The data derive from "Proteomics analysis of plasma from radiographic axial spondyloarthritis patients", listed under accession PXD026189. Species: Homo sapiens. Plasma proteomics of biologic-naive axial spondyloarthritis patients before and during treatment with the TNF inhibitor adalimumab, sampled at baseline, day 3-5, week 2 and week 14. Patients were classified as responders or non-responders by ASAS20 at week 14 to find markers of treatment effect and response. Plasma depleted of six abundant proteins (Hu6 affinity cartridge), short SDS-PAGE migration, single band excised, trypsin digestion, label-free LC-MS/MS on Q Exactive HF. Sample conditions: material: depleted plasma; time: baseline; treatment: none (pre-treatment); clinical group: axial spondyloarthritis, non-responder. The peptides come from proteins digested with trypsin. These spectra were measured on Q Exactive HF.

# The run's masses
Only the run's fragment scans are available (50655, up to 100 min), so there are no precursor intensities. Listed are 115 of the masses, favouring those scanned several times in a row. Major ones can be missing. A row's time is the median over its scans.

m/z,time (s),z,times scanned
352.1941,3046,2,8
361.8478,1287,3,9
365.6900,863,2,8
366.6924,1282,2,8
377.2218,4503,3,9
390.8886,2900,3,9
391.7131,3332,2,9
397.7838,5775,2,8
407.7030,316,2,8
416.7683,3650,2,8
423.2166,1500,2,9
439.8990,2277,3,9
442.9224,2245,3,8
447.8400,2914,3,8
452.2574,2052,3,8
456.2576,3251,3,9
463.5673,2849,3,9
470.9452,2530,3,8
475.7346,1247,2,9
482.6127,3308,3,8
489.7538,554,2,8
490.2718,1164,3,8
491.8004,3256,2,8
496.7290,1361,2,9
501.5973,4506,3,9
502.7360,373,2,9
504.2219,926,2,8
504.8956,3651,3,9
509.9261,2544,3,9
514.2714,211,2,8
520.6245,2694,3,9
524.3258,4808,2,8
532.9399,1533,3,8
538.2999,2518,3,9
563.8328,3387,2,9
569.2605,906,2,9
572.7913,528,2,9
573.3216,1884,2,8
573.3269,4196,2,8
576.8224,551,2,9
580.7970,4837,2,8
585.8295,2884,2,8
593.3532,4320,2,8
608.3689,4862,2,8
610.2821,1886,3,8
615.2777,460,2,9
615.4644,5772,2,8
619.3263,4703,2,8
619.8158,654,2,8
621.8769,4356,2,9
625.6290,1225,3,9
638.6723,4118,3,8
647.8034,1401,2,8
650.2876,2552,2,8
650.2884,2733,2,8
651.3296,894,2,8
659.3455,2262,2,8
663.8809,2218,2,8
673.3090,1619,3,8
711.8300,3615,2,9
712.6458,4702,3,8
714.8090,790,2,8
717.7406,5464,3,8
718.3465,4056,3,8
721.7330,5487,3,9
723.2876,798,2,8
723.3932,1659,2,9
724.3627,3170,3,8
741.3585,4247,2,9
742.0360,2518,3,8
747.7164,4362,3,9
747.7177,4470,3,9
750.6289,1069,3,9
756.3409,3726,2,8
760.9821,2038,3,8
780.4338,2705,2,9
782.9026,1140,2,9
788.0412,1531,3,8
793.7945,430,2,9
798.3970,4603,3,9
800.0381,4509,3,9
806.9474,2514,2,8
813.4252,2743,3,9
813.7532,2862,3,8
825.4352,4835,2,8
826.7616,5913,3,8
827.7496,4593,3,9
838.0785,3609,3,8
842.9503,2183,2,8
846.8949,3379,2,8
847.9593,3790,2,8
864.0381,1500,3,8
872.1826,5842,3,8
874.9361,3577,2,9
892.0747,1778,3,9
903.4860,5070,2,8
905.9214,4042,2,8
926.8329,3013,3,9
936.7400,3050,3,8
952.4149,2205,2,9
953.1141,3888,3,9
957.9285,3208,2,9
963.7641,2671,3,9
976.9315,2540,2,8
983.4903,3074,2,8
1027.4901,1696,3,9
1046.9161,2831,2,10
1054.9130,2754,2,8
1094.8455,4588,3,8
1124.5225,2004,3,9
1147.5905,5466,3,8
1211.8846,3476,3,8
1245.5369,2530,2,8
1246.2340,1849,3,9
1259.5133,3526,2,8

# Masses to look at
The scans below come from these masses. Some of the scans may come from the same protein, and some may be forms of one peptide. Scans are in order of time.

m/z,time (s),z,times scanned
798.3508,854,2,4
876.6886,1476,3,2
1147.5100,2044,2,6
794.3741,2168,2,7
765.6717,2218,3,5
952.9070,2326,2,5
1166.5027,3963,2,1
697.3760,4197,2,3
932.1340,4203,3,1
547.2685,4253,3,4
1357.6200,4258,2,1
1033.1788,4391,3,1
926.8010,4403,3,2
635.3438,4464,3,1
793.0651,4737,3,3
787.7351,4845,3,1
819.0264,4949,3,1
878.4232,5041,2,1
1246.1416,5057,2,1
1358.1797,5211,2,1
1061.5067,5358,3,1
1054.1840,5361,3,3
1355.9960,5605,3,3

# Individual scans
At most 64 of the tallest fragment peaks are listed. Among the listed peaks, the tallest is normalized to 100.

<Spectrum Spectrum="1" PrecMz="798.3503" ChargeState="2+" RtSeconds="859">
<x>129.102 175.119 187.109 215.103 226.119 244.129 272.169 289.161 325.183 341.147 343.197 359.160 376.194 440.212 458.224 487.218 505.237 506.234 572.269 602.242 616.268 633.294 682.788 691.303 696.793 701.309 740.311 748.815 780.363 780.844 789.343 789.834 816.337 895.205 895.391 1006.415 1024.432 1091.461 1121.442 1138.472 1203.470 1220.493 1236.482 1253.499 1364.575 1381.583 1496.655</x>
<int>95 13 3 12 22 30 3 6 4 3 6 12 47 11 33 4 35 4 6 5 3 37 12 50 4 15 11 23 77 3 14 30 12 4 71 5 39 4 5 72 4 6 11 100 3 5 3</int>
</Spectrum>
Rank 1: VDKDNEDFQESNR
Confidence: almost certain, 99%
Runners-up: nothing close
Fragment matches: y1 175.119, y2 289.161, y3 376.194, y4 505.237, y5 633.294, y6 780.363, y7 895.391, y8 1024.432, y9 1138.472, y10 1253.499, y11++ 691.303, y12++ 748.815, b2 215.103, b3 343.197, b4 458.224, b5 572.269, b6 701.309, b7 816.337, b9 1091.461, y5-NH3 616.268, y8-H2O 1006.415, y9-NH3 1121.442, y10-NH3 1236.482, y11-NH3 1364.575, y11-NH3++ 682.788, b3-H2O 325.183, b4-H2O 440.212, b10-NH3 1203.470, b10-NH3++ 602.242, a2 187.109, p-H2O++ 789.343, p-NH3++ 789.834, DK internal 244.129, KDNE internal 487.218

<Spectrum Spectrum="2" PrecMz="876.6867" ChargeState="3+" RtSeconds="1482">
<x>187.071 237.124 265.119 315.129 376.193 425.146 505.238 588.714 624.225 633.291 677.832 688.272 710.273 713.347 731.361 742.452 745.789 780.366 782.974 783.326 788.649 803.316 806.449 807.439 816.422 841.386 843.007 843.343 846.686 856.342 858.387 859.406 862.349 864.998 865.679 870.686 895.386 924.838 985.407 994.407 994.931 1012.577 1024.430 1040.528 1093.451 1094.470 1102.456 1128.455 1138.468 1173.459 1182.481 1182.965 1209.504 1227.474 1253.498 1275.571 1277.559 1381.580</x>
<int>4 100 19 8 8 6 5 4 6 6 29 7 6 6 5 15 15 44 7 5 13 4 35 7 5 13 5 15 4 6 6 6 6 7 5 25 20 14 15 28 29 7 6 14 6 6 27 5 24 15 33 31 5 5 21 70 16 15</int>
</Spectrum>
Compared with scan 1, this peptide measures about 1032.35 Da heavier. The peaks in common include scan 1's y3, y4, y5, y6, y7, y8, y9 and y10.
Rank 1: TYC(cam)SEPEKVDKDNEDFQESNR, carrying a calcium ion in place of two protons (+37.947 Da) at an undetermined site
Confidence: highly likely, 90%
Runners-up: nothing close
Fragment matches: y3 376.193, y4 505.238, y5 633.291, y6 780.366, y7 895.386, y8 1024.430, y9 1138.468, y10 1253.498, y11 1381.580, y16++ 994.407, y18++ 1102.456, y19++ 1182.481, y19+++ 788.649, y20+++ 843.007, b2 265.119, b3 425.146, b9 1094.470, b10++ 624.225, b11++ 688.272, b12++ 745.789, b15++ 924.838, b20++ 1227.474, y16-H2O++ 985.407, y18-H2O++ 1093.451, y19-H2O++ 1173.459, a2 237.124, p-H2O+++ 870.686, y20+++ iso1 843.343

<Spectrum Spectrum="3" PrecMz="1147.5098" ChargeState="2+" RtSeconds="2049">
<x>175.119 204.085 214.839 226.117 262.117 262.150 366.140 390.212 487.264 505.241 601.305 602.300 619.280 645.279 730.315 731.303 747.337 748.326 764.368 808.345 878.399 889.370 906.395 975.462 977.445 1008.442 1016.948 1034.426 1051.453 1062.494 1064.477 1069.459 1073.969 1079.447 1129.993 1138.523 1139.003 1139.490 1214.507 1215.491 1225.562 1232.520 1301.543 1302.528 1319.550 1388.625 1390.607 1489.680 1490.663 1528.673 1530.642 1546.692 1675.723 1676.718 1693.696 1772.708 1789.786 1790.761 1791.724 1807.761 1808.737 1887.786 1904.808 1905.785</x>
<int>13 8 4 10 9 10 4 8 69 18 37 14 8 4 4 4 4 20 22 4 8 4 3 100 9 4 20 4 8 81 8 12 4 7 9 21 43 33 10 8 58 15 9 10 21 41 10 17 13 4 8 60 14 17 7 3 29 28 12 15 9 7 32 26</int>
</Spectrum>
Rank 1: FNKN(deam)NEGTYYSPNYNPQSR
Confidence: highly likely, 95%
Runners-up: nothing close
Fragment matches: y1 175.119, y2 262.150, y4 487.264, y5 601.305, y6 764.368, y7 878.399, y8 975.462, y9 1062.494, y10 1225.562, y11 1388.625, y12 1489.680, y13 1546.692, y14 1675.723, y15 1789.786, y18++ 1073.969, b2 262.117, b3 390.212, b4 505.241, b5 619.280, b6 748.326, b8 906.395, b9 1069.459, b10 1232.520, b11 1319.550, b13 1530.642, b14 1693.696, b15 1807.761, b16 1904.808, b17++ 1016.948, y6-NH3 747.337, y13-H2O 1528.673, b6-H2O 730.315, b6-NH3 731.303, b8-NH3 889.370, b9-H2O 1051.453, b10-H2O 1214.507, b10-NH3 1215.491, b11-H2O 1301.543, b11-NH3 1302.528, b16-NH3 1887.786, b17-NH3++ 1008.442, p-H2O++ 1138.523, p-NH3++ 1139.003, PQ internal 226.117, y14 iso1 1676.718

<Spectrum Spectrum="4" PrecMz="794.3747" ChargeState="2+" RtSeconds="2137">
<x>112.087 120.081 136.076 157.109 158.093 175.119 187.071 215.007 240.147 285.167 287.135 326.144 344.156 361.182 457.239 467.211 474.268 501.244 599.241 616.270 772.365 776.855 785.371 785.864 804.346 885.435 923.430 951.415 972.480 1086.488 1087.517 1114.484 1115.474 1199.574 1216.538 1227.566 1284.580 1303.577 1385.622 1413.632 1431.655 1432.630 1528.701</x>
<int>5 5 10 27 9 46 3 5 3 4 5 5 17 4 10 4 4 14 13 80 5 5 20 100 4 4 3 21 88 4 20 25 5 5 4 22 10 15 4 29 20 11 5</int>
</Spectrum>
Rank 1: RQSEDSTFYLGER
Confidence: almost certain, 99%
Runners-up: nothing close
Fragment matches: y1 175.119, y3 361.182, y4 474.268, y7 885.435, y8 972.480, y9 1087.517, y10 1216.538, y11 1303.577, y12 1431.655, b2 285.167, b4 501.244, b5 616.270, b7 804.346, b8 951.415, b9 1114.484, b10 1227.566, b11 1284.580, b12 1413.632, y1-H2O 157.109, y1-NH3 158.093, y2-NH3 287.135, y3-NH3 344.156, y4-NH3 457.239, b5-NH3 599.241, b8-H2O++ 467.211, a9 1086.488, a10 1199.574, p-H2O++ 785.371, p-NH3++ 785.864, GE internal 187.071, imm. R-NH3 112.087, imm. F 120.081, imm. Y 136.076

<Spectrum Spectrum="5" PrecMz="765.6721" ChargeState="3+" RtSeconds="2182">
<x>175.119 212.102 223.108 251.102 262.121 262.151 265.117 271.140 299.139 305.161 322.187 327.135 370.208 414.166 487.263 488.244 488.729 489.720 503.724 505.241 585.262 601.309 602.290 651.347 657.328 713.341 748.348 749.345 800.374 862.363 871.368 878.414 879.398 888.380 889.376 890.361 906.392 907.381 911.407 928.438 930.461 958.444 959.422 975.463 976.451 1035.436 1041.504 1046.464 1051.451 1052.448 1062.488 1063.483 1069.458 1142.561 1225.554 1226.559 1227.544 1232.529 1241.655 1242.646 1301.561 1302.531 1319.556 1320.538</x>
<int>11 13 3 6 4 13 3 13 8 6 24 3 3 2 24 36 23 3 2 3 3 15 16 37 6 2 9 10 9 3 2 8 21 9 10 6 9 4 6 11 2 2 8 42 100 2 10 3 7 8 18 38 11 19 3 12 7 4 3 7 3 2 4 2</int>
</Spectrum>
Relative to scan 3, this peptide measures about 0.99 Da heavier. Recurring here: scan 3's b2, b4, b8, b9, b10, b11, y1 and y2. Shifted by that mass: scan 3's y4 to 488.244, y5 to 602.290, y7 to 879.398, y8 to 976.451, y9 to 1063.483.
Rank 1: FNKN(deam)NEGTYYSPNYNPQ(deam)SR
Confidence: more likely than not, 65%
Runners-up: FNKN(deam)NEGTYYSPNYN(deam)PQSR, less likely, 15%; FN(deam)KNNEGTYYSPNYNPQ(deam)SR, less likely, 5%; FNKNN(deam)EGTYYSPNYNPQ(deam)SR, less likely, 5%
Same sequence; the site is what is uncertain.
Fragment matches for the first candidate: y1 175.119, y2 262.151, y4 488.244, y5 602.290, y7 879.398, y8 976.451, y8++ 488.729, y9 1063.483, y10 1226.559, b2 262.121, b4 505.241, b8 906.392, b9 1069.458, b10 1232.529, b11 1319.556, y5-NH3 585.262, y7-NH3 862.363, y8-H2O 958.444, y8-NH3 959.422, y9-NH3 1046.464, b8-H2O 888.380, b8-NH3 889.376, b9-H2O 1051.451, b11-NH3 1302.531, PN internal 212.102, YS-CO internal 223.108, YS internal 251.102, TY internal 265.117, YY-CO internal 299.139, YY internal 327.135, YYS internal 414.166, b9-H2O iso1 1052.448

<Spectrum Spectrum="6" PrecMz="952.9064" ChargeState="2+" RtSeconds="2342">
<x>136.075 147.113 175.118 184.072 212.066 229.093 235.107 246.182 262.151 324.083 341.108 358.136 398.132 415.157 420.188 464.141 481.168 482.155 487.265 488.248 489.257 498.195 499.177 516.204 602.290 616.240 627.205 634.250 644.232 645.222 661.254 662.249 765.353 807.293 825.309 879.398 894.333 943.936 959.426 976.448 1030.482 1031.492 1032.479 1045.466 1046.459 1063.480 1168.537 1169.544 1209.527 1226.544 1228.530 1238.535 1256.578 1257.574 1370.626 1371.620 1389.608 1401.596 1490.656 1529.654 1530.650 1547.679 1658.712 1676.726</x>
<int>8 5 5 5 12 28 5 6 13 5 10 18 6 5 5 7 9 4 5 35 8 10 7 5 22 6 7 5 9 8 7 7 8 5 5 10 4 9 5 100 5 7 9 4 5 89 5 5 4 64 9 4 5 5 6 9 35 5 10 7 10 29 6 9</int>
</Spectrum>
Rank 1: NNEGTYYSPNYNPQ(deam)SR
Confidence: highly likely, 95%
Runners-up: nothing close
Fragment matches: y1 175.118, y2 262.151, y4 488.248, y5 602.290, y6 765.353, y7 879.398, y8 976.448, y9 1063.480, y10 1226.544, y11 1389.608, y12 1490.656, y13 1547.679, y14 1676.726, b2 229.093, b3 358.136, b4 415.157, b5 516.204, y8-NH3 959.426, y9-H2O 1045.466, y9-NH3 1046.459, y10-NH3 1209.527, y13-H2O 1529.654, y13-NH3 1530.650, y14-H2O 1658.712, b2-NH3 212.066, b3-NH3 341.108, b4-NH3 398.132, b5-H2O 498.195, b5-NH3 499.177, b6-H2O 661.254, b7-NH3 825.309, imm. Y 136.075

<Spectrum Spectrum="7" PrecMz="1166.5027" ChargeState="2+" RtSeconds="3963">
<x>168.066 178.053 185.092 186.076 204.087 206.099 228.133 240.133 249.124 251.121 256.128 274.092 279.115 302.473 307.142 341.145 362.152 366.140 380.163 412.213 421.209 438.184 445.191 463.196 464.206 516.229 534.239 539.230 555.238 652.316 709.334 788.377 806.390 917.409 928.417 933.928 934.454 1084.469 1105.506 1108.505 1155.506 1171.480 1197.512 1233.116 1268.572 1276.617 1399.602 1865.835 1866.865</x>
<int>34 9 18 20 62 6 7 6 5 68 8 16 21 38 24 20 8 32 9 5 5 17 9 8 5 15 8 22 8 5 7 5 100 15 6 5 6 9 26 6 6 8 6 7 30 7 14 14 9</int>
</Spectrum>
Rank 1: KMHSMNGFMYGNQPGLTMC(cam)K
Confidence: highly likely, 90%
Runners-up: nothing close
Fragment matches: y2 307.142, y3 438.184, y4 539.230, y5 652.316, y6 709.334, y7 806.390, y8 934.454, y10 1105.506, y11 1268.572, y12 1399.602, y7-H2O 788.377, y8-NH3 917.409, b19-H2O++ 1084.469

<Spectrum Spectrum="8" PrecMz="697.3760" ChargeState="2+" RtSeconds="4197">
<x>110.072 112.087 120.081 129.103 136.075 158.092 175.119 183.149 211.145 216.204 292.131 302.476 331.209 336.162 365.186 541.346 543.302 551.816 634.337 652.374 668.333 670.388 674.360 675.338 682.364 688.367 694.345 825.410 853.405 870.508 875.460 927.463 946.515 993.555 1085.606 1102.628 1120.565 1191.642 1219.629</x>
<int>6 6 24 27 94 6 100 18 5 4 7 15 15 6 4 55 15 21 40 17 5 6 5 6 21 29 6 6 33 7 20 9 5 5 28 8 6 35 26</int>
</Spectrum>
Rank 1: unidentified

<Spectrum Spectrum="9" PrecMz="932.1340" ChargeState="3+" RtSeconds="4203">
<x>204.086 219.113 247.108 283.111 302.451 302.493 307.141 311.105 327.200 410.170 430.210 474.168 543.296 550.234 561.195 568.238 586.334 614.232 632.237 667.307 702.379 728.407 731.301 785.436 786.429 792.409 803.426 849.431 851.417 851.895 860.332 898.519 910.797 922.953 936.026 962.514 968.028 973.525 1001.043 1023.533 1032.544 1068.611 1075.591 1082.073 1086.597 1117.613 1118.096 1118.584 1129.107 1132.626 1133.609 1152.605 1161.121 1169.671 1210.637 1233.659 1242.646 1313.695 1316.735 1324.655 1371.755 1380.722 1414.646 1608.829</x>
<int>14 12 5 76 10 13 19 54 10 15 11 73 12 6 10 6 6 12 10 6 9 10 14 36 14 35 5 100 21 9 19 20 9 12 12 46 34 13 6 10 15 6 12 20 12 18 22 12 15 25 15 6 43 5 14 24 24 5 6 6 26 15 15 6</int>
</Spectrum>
Rank 1: M(ox)YYSAVEPTKDIFTGLIGPM(ox)KIC(cam)K
Confidence: almost certain, 99%
Runners-up: nothing close
Fragment matches: y2 307.141, y6 792.409, y7 849.431, y8 962.514, y9 1075.591, y10 1132.626, y11 1233.659, y12 1380.722, y14 1608.829, y17++ 968.028, y18++ 1032.544, y19++ 1082.073, y20++ 1117.613, y21++ 1161.121, y22++ 1242.646, b2 311.105, b3 474.168, b4 561.195, b5 632.237, b6 731.301, b12 1414.646, b23++ 1324.655, y6-CH4SO 728.407, y7-CH4SO 785.436, y8-CH4SO 898.519, y11-CH4SO 1169.671, y12-CH4SO 1316.735, y17-CH4SO++ 936.026, y18-H2O++ 1023.533, y21-CH4SO++ 1129.107, y21-NH3++ 1152.605, y22-CH4SO++ 1210.637, b2-CH4SO 247.108, b3-CH4SO 410.170, b5-CH4SO 568.238, b5-H2O 614.232, b6-CH4SO 667.307, b15-NH3++ 851.895, a2 283.111, p-CH4SO+++ 910.797, PTK internal 327.200, GPM(ox)K internal 430.210, PTKDIF internal 702.379

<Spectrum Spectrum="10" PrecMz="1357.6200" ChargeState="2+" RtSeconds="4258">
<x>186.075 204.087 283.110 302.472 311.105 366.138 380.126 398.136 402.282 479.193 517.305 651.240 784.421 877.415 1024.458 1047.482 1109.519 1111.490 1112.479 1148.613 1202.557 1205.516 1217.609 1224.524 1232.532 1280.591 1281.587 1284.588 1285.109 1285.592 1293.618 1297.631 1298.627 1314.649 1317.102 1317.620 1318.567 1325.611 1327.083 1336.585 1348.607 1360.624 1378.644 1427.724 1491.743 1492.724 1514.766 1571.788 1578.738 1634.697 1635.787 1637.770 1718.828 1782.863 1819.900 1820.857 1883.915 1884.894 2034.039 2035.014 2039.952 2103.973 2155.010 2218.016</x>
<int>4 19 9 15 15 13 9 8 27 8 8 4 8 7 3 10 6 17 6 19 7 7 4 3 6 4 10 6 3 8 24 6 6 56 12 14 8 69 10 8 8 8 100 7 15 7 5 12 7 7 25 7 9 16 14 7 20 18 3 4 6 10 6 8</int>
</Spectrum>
Rank 1: M(ox)YSVNGYTFGSLPGLSM(ox)C(cam)AEDRVK
Confidence: almost certain, 99%
Runners-up: nothing close
Fragment matches: y3 402.282, y4 517.305, y7 877.415, y8 1024.458, y9 1111.490, y11 1281.587, y12 1378.644, y13 1491.743, y14 1578.738, y15 1635.787, y16 1782.863, y17 1883.915, y19 2103.973, y20 2218.016, y20++ 1109.519, y22++ 1202.557, b2 311.105, b3 398.136, b12 1336.585, b23++ 1284.588, y9-CH4SO 1047.482, y12-CH4SO 1314.649, y12-H2O 1360.624, y13-CH4SO 1427.724, y14-CH4SO 1514.766, y15-CH4SO 1571.788, y17-CH4SO 1819.900, b3-H2O 380.126, b4-H2O 479.193, b6-NH3 651.240, b11-H2O 1205.516, b12-H2O 1318.567, a2 283.110, p-CH4SO++ 1325.611, p-H2O++ 1348.607

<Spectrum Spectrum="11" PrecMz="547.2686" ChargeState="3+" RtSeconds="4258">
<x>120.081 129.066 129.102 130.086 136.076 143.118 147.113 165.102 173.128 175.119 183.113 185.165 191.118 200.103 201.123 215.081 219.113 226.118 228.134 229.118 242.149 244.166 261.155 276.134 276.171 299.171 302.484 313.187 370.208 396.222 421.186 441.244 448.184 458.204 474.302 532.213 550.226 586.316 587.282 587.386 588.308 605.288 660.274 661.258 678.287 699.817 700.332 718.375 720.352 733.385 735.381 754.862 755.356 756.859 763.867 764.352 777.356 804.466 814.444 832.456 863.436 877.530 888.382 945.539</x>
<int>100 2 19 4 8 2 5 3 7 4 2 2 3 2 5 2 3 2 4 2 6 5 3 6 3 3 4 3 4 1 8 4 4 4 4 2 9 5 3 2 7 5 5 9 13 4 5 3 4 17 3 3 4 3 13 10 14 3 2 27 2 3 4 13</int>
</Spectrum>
Rank 1: AGLQAFFQVQEC(cam)NK
Confidence: almost certain, 99%
Runners-up: nothing close
Fragment matches: y1 147.113, y2 261.155, y3 421.186, y4 550.226, y5 678.287, y6 777.356, b2 129.066, b3 242.149, b4 370.208, b5 441.244, b6 588.308, b7 735.381, b8 863.436, y1-H2O 129.102, y1-NH3 130.086, y4-H2O 532.213, y5-H2O 660.274, y5-NH3 661.258, y7-NH3 888.382, AF-CO internal 191.118, QA internal 200.103, AF internal 219.113, QV internal 228.134, FQ internal 276.134, GLQ internal 299.171, LQA internal 313.187, imm. F 120.081

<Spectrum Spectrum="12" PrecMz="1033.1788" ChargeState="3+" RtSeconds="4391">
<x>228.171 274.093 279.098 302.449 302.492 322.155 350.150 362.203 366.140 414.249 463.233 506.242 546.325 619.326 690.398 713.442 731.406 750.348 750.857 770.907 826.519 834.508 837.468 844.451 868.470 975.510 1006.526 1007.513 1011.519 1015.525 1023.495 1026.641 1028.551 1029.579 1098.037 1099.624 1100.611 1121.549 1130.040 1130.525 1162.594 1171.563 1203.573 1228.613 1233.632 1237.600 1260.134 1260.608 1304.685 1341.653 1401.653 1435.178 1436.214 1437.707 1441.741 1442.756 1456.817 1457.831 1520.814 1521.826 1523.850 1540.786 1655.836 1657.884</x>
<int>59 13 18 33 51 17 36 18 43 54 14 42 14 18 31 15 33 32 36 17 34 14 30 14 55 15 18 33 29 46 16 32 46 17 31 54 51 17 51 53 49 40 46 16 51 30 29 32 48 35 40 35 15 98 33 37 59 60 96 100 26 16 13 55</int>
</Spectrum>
Rank 1: VKWYLFGM(ox)GNEVDVHAAFFHGQALTNK with an M+2 precursor
Confidence: almost certain, 98%
Runners-up: nothing close
Fragment matches: y3 362.203, y5 546.325, y7 731.406, y8 868.470, y9 1015.525, y10 1162.594, y11 1233.632, y12 1304.685, y13 1441.741, y14 1540.786, y14++ 770.907, y15 1655.836, y21++ 1130.040, y22++ 1203.573, y23++ 1260.134, b2 228.171, b3 414.249, b5 690.398, b6 837.468, b11 1341.653, y21-CH4SO++ 1098.037, b8-H2O 1023.495, WYL internal 463.233, y13 iso1 1442.756

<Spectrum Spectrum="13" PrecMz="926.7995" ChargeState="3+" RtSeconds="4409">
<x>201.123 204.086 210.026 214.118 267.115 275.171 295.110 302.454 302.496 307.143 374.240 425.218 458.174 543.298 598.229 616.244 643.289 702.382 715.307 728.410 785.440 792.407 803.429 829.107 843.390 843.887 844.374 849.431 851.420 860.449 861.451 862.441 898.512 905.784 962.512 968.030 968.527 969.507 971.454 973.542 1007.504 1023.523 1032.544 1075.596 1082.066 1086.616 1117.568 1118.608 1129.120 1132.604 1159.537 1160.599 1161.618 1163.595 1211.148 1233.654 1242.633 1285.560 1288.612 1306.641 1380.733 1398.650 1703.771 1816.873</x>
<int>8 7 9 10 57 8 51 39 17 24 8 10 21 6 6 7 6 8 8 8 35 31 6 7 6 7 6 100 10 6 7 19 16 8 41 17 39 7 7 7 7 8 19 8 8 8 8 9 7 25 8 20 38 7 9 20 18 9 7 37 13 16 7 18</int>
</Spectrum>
Against scan 9, the neutral mass is about 16.00 Da lighter. Shared peaks include scan 9's y9, y10, y11, y12, y17++, y18++, y19++ and y22++. Shifted by that mass: scan 9's b2 to 295.110, b3 to 458.174, b5 to 616.244, b6 to 715.307, b12 to 1398.650.
Rank 1: MYYSAVEPTKDIFTGLIGPM(ox)KIC(cam)K
Confidence: almost certain, 99%
Runners-up: nothing close
Fragment matches: y2 307.143, y6 792.407, y7 849.431, y7++ 425.218, y8 962.512, y9 1075.596, y10 1132.604, y11 1233.654, y12 1380.733, y17++ 968.030, y18++ 1032.544, y19++ 1082.066, y22++ 1242.633, b2 295.110, b3 458.174, b5 616.244, b6 715.307, b11 1285.560, b11++ 643.289, b12 1398.650, b15 1703.771, b16 1816.873, y6-CH4SO 728.410, y8-CH4SO 898.512, y15-NH3++ 860.449, y18-H2O++ 1023.523, b5-H2O 598.229, b15-H2O++ 843.390, b15-NH3++ 843.887, a2 267.115, PTKDIF internal 702.382, y17++ iso1 968.527

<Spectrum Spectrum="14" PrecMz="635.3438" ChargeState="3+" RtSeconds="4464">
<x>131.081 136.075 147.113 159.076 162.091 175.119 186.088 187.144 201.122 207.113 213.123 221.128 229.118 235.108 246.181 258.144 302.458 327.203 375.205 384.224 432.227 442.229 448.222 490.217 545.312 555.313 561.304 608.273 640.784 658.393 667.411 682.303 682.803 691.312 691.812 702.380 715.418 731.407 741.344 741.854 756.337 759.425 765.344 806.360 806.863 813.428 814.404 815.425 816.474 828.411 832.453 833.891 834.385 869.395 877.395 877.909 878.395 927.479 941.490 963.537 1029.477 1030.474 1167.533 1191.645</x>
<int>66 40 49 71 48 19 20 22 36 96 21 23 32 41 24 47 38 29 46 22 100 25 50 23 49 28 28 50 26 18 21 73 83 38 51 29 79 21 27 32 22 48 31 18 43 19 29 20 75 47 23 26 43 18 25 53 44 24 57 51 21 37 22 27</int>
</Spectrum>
Rank 1: SAVEPTKDIFTGLIGPMK
Confidence: almost certain, 99%
Runners-up: nothing close
Fragment matches: y1 147.113, y3 375.205, y4 432.227, y5 545.312, y6 658.393, y7 715.418, y8 816.474, y9 963.537, y11 1191.645, y14++ 759.425, b2 159.076, b3 258.144, b8 828.411, b9 941.490, y13-NH3++ 702.380, y15-NH3++ 815.425, a2 131.081, PTK internal 327.203, PTKD internal 442.229, PTKDI internal 555.313

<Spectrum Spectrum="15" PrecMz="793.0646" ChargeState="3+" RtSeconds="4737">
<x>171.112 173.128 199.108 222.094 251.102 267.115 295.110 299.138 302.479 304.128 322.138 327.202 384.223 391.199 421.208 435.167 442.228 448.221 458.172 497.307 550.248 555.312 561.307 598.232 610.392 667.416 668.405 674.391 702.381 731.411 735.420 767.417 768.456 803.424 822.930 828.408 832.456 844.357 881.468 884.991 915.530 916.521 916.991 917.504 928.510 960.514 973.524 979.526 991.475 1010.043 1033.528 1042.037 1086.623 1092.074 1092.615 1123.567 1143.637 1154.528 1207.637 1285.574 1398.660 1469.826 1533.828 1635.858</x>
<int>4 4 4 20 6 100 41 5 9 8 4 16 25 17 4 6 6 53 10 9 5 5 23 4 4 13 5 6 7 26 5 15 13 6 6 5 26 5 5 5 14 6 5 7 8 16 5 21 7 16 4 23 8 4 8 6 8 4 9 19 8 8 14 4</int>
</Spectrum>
Compared with scan 13, this peptide measures about 401.20 Da lighter. Recurring here: scan 13's b2, b3, b11 and b12. Moved by the same mass: scan 13's y6 to 391.199 (y3 here), y7 to 448.221 (y4 here), y8 to 561.307 (y5 here), y9 to 674.391 (y6 here), y10 to 731.411 (y7 here).
Rank 1: MYYSAVEPTKDIFTGLIGPM(ox)K
Confidence: almost certain, 99%
Runners-up: nothing close
Fragment matches: y3 391.199, y4 448.221, y5 561.307, y6 674.391, y7 731.411, y8 832.456, y9 979.526, y10 1092.615, y11 1207.637, y14 1533.828, y14++ 767.417, y16++ 881.468, y17++ 916.991, y18++ 960.514, y19++ 1042.037, y20++ 1123.567, b2 295.110, b3 458.172, b7 844.357, b11 1285.574, b12 1398.660, y3-CH4SO 327.202, y4-CH4SO 384.223, y5-CH4SO 497.307, y6-CH4SO 610.392, y7-CH4SO 667.416, y8-CH4SO 768.456, y9-CH4SO 915.530, y11-CH4SO 1143.637, y14-CH4SO 1469.826, y14-CH4SO++ 735.420, y15-H2O++ 822.930, y17-CH4SO++ 884.991, y18-CH4SO++ 928.510, y19-CH4SO++ 1010.043, b5-H2O 598.232, b19-H2O++ 1033.528, a2 267.115, AV internal 171.112, PT internal 199.108, YS internal 251.102, YSA-H2O internal 304.128, YSA internal 322.138, YSAV internal 421.208, PTKD internal 442.228, PTKDI internal 555.312, PTKDIF internal 702.381

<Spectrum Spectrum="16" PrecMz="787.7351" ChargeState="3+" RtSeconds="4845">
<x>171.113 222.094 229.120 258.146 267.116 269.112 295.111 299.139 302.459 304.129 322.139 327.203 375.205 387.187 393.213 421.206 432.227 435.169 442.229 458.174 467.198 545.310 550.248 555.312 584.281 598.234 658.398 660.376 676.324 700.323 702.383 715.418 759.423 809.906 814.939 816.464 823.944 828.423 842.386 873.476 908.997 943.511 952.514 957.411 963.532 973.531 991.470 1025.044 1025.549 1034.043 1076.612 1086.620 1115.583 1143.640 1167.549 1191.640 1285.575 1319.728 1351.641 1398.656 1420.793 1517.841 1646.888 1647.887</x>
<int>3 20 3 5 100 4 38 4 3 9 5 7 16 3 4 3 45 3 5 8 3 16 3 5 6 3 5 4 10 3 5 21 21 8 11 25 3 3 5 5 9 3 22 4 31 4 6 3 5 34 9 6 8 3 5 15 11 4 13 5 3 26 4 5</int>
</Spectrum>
Compared with scan 15, this peptide measures about 15.99 Da lighter. Shared peaks include scan 15's b2, b3, b11 and b12. Shifted by that mass: scan 15's y3 to 375.205, y4 to 432.227, y5 to 545.310, y6 to 658.398, y7 to 715.418.
Rank 1: MYYSAVEPTKDIFTGLIGPMK
Confidence: almost certain, 99%
Runners-up: nothing close
Fragment matches: y3 375.205, y4 432.227, y5 545.310, y6 658.398, y7 715.418, y8 816.464, y9 963.532, y10 1076.612, y11 1191.640, y12 1319.728, y12++ 660.376, y13 1420.793, y14 1517.841, y14++ 759.423, y15 1646.888, y15++ 823.944, y16++ 873.476, y17++ 908.997, y18++ 952.514, y19++ 1034.043, y20++ 1115.583, b2 295.111, b3 458.174, b11 1285.575, b12 1398.656, y13-NH3++ 702.383, y15-H2O++ 814.939, y18-H2O++ 943.511, y19-H2O++ 1025.044, b5-H2O 598.234, a2 267.116, AV internal 171.113, VE internal 229.120, SAV internal 258.146, YSA-H2O internal 304.129, YSA internal 322.139, PTK internal 327.203, SAVE internal 387.187, YSAV internal 421.206, PTKD internal 442.229, PTKDI internal 555.312, y19-H2O++ iso1 1025.549, y15 iso1 1647.887

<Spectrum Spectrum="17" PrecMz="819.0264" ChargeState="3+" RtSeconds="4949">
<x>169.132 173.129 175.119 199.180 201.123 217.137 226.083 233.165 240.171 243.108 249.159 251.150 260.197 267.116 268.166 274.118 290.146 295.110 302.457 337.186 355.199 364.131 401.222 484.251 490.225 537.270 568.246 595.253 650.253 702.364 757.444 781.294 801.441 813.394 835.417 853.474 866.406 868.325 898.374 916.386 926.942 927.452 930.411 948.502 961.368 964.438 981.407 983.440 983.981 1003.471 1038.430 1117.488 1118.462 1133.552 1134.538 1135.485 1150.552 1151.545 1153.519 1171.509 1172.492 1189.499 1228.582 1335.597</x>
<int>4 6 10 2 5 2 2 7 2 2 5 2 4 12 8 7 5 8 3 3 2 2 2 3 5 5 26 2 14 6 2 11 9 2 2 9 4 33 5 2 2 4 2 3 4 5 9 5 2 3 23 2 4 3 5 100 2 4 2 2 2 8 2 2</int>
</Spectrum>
Rank 1: MYSVNGYTFGSLPGLSMC(cam)AEDR
Confidence: almost certain, 99%
Runners-up: nothing close
Fragment matches: y1 175.119, y2 290.146, y4 490.225, y5 650.253, y6 781.294, y7 868.325, y8 981.407, y9 1038.430, y10 1135.485, y10++ 568.246, y12 1335.597, b2 295.110, b5 595.253, b8 916.386, y10-NH3 1118.462, y21-H2O++ 1153.519, b3-H2O 364.131, b8-H2O 898.374, b11-H2O 1189.499, a2 267.116, SL-CO internal 173.129, SL internal 201.123, LPG internal 268.166, GSLP internal 355.199

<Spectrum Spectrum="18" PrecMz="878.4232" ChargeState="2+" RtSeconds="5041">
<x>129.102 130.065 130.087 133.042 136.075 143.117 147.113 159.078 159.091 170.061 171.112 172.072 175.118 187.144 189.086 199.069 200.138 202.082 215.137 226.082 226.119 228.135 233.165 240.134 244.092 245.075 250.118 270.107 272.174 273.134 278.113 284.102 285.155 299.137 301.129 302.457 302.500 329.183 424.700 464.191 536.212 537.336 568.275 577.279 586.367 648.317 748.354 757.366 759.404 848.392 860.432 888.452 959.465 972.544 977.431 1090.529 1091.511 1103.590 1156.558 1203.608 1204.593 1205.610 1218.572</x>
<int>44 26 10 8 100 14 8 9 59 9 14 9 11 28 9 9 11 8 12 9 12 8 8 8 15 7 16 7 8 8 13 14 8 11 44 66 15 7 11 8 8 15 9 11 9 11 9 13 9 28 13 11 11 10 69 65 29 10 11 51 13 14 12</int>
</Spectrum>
Rank 1: HYYIAAEEIIWNYA
Confidence: almost certain, 99%
Runners-up: nothing close
Fragment matches: b2 301.129, b3 464.191, b4 577.279, b5 648.317, b7 848.392, b7++ 424.700, b8 977.431, b9 1090.529, b10 1203.608, y4-NH3 536.212, y9-NH3 1091.511, a2 273.134, NY-CO internal 250.118, NY internal 278.113, imm. Y 136.075, imm. W 159.091

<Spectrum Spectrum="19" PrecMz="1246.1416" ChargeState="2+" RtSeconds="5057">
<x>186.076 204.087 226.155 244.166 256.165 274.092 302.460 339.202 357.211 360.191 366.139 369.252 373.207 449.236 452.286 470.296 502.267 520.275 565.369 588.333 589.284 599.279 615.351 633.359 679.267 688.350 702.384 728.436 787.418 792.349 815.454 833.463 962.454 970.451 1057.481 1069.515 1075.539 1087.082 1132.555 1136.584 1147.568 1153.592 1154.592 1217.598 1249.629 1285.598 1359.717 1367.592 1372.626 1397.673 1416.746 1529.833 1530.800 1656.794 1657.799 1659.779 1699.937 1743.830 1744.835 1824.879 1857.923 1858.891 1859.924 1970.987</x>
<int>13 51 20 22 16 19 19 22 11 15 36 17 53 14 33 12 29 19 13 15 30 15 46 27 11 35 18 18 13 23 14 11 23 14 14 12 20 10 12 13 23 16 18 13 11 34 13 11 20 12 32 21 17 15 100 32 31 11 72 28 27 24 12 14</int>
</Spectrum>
Rank 1: GPEEEHLGILGPVIW(kyn)AEVGDTIR
Confidence: less likely, 30%
Runners-up: nothing close
Fragment matches: y12 1359.717, y13 1416.746, y14 1529.833, y16 1699.937, b6 679.267, b7 792.349, b9 962.454, b10 1075.539, b11 1132.555

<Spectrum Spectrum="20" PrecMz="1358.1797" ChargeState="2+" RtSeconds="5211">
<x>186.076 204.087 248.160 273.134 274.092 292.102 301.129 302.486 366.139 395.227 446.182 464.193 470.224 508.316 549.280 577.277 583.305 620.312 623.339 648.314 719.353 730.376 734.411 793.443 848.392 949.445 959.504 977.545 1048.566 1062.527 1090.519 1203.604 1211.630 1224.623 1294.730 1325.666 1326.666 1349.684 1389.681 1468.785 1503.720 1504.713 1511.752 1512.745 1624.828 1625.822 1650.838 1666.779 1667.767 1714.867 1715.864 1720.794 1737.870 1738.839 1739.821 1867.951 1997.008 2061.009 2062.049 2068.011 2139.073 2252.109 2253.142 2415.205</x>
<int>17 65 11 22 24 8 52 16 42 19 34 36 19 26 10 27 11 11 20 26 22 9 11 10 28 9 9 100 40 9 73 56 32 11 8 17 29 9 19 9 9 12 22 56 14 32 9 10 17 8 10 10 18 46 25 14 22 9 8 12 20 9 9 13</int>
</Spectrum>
Relative to scan 18, the neutral mass is about 959.51 Da heavier. The peaks in common include that scan's b2, b3, b4, b5, b7, b9 and b10.
Rank 1: HYYIAAEEIIWN(deam)YAPSGIDIFTK
Confidence: almost certain, 98%
Runners-up: nothing close
Fragment matches: y2 248.160, y3 395.227, y4 508.316, y5 623.339, y7 793.443, y10 1048.566, y11 1211.630, y12 1326.666, y13 1512.745, y14 1625.822, y16 1867.951, y17 1997.008, y18 2068.011, y19 2139.073, y21 2415.205, b2 301.129, b3 464.193, b4 577.277, b5 648.314, b6 719.353, b7 848.392, b9 1090.519, b10 1203.604, b11 1389.681, b12 1504.713, b13 1667.767, b3-H2O 446.182, b14-H2O 1720.794, a2 273.134, a4 549.280, a9 1062.527, PSGID internal 470.224, PSGIDI internal 583.305

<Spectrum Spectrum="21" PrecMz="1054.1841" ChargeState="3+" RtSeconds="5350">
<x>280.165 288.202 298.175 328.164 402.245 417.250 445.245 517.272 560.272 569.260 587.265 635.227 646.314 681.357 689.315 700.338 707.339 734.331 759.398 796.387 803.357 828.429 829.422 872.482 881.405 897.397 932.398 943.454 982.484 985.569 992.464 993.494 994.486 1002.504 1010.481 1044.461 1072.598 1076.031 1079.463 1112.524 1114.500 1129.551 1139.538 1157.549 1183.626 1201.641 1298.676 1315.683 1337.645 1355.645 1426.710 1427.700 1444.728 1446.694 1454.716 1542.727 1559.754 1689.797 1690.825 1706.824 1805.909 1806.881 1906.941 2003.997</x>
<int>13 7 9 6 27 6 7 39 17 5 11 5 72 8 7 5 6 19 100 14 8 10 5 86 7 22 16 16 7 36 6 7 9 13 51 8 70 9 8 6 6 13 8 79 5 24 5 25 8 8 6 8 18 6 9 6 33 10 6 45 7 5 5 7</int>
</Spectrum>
Rank 1: DVDKEFYLFPTVFDENESLLLEDNIR
Confidence: almost certain, 99%
Runners-up: nothing close
Fragment matches: y2 288.202, y3 402.245, y4 517.272, y5 646.314, y6 759.398, y7 872.482, y8 985.569, y9 1072.598, y10 1201.641, y11 1315.683, y12 1444.728, y13 1559.754, y14 1706.824, y16 1906.941, y17 2003.997, y17++ 1002.504, y18++ 1076.031, b5 587.265, b6 734.331, b7 897.397, b8 1010.481, b9 1157.549, b11 1355.645, b12 1454.716, y10-H2O 1183.626, y12-H2O 1426.710, y12-NH3 1427.700, y13-NH3 1542.727, y14-NH3 1689.797, y17-H2O++ 993.494, b5-H2O 569.260, b8-H2O 992.464, b9-H2O 1139.538, b11-H2O 1337.645, a8 982.484, a9 1129.551, PTV-H2O internal 280.165, PTV internal 298.175, FPTV internal 445.245, PTVFD internal 560.272, PTVFDE internal 689.315

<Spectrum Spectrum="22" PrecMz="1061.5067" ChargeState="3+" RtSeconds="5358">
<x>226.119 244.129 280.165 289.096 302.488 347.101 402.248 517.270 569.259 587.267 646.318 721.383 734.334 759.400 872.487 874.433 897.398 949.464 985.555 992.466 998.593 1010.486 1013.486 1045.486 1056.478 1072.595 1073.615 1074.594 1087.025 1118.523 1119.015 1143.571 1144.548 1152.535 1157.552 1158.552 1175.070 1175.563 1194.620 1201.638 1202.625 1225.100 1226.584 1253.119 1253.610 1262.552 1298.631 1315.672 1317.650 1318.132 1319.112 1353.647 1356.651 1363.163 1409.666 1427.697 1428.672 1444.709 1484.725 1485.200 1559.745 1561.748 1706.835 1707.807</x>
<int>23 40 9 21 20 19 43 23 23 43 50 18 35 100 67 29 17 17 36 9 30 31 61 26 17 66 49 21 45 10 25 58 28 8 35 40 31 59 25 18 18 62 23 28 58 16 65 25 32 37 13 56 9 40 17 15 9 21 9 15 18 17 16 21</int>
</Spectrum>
Rank 1: no reliable match

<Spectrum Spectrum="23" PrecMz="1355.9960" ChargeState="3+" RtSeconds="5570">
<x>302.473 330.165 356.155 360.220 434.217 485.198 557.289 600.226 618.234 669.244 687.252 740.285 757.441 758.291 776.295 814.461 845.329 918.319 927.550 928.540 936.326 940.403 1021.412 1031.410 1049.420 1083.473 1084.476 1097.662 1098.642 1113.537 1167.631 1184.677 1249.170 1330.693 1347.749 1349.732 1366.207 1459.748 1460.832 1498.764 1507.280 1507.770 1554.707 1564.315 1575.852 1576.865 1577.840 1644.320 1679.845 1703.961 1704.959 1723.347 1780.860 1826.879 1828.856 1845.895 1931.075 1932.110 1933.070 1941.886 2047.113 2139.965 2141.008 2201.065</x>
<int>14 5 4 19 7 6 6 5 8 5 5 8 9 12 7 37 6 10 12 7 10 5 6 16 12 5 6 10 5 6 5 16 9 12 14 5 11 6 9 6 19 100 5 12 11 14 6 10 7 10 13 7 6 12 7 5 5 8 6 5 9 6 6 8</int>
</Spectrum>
Rank 1: IDTINLFPATLFDAYMVAQNPGEWMLSC(cam)QNLNHLK with an M+1 precursor
Confidence: about even, 40%
Runners-up: IDTINLFPATLFDAYMVAQN(deam)PGEWMLSC(cam)QNLNHLK, less likely, 15%
A deamidated peptide is hard to tell from a heavier isotope of the unmodified one.
Fragment matches for the first candidate: y9 1113.537, y18 2139.965, b3 330.165, b5 557.289, b16 1826.879

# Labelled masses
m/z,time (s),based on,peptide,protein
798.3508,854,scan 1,VDKDNEDFQESNR,CP
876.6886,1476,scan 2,"TYC(cam)SEPEKVDKDNEDFQESNR and a calcium ion in place of two protons (+37.947 Da), position not fixed by the fragments",CP
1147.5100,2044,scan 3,FNKN(deam)NEGTYYSPNYNPQSR,CP
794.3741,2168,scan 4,RQSEDSTFYLGER,CP
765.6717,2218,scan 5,FNKN(deam)NEGTYYSPNYNPQ(deam)SR (site uncertain),CP
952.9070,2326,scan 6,NNEGTYYSPNYNPQ(deam)SR,CP
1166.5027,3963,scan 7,KMHSMNGFMYGNQPGLTMC(cam)K,CP
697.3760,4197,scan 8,unlabelled,-
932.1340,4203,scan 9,M(ox)YYSAVEPTKDIFTGLIGPM(ox)KIC(cam)K,CP
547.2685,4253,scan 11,AGLQAFFQVQEC(cam)NK,CP
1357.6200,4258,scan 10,M(ox)YSVNGYTFGSLPGLSM(ox)C(cam)AEDRVK,CP
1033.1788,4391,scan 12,VKWYLFGM(ox)GNEVDVHAAFFHGQALTNK with an M+2 precursor,CP
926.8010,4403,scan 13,MYYSAVEPTKDIFTGLIGPM(ox)KIC(cam)K,CP
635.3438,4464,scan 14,SAVEPTKDIFTGLIGPMK,CP
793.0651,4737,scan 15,MYYSAVEPTKDIFTGLIGPM(ox)K,CP
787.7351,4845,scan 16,MYYSAVEPTKDIFTGLIGPMK,CP
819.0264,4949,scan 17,MYSVNGYTFGSLPGLSMC(cam)AEDR,CP
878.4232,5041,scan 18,HYYIAAEEIIWNYA,CP
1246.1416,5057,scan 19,GPEEEHLGILGPVIW(kyn)AEVGDTIR (only a guess),"CP, if the peptide is right"
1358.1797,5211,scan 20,HYYIAAEEIIWN(deam)YAPSGIDIFTK,CP
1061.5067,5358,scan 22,unlabelled,-
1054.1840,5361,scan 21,DVDKEFYLFPTVFDENESLLLEDNIR,CP
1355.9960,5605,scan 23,IDTINLFPATLFDAYMVAQNPGEWMLSC(cam)QNLNHLK with an M+1 precursor (only a guess),"CP, if the peptide is right"

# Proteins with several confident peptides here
- Scans 1, 2, 3, 4, 5, 6, 7, 9, 10, 11, 12, 13, 14, 15, 16, 17, 18, 20 and 21: 16 peptides of Ceruloplasmin (CP, P00450). These scans cover residues 238-307, 346-359, 373-395, 482-500, 538-561, 573-598, 619-638 and 720-732 of its 1065 residues. Scans 19 and 23 may belong here too.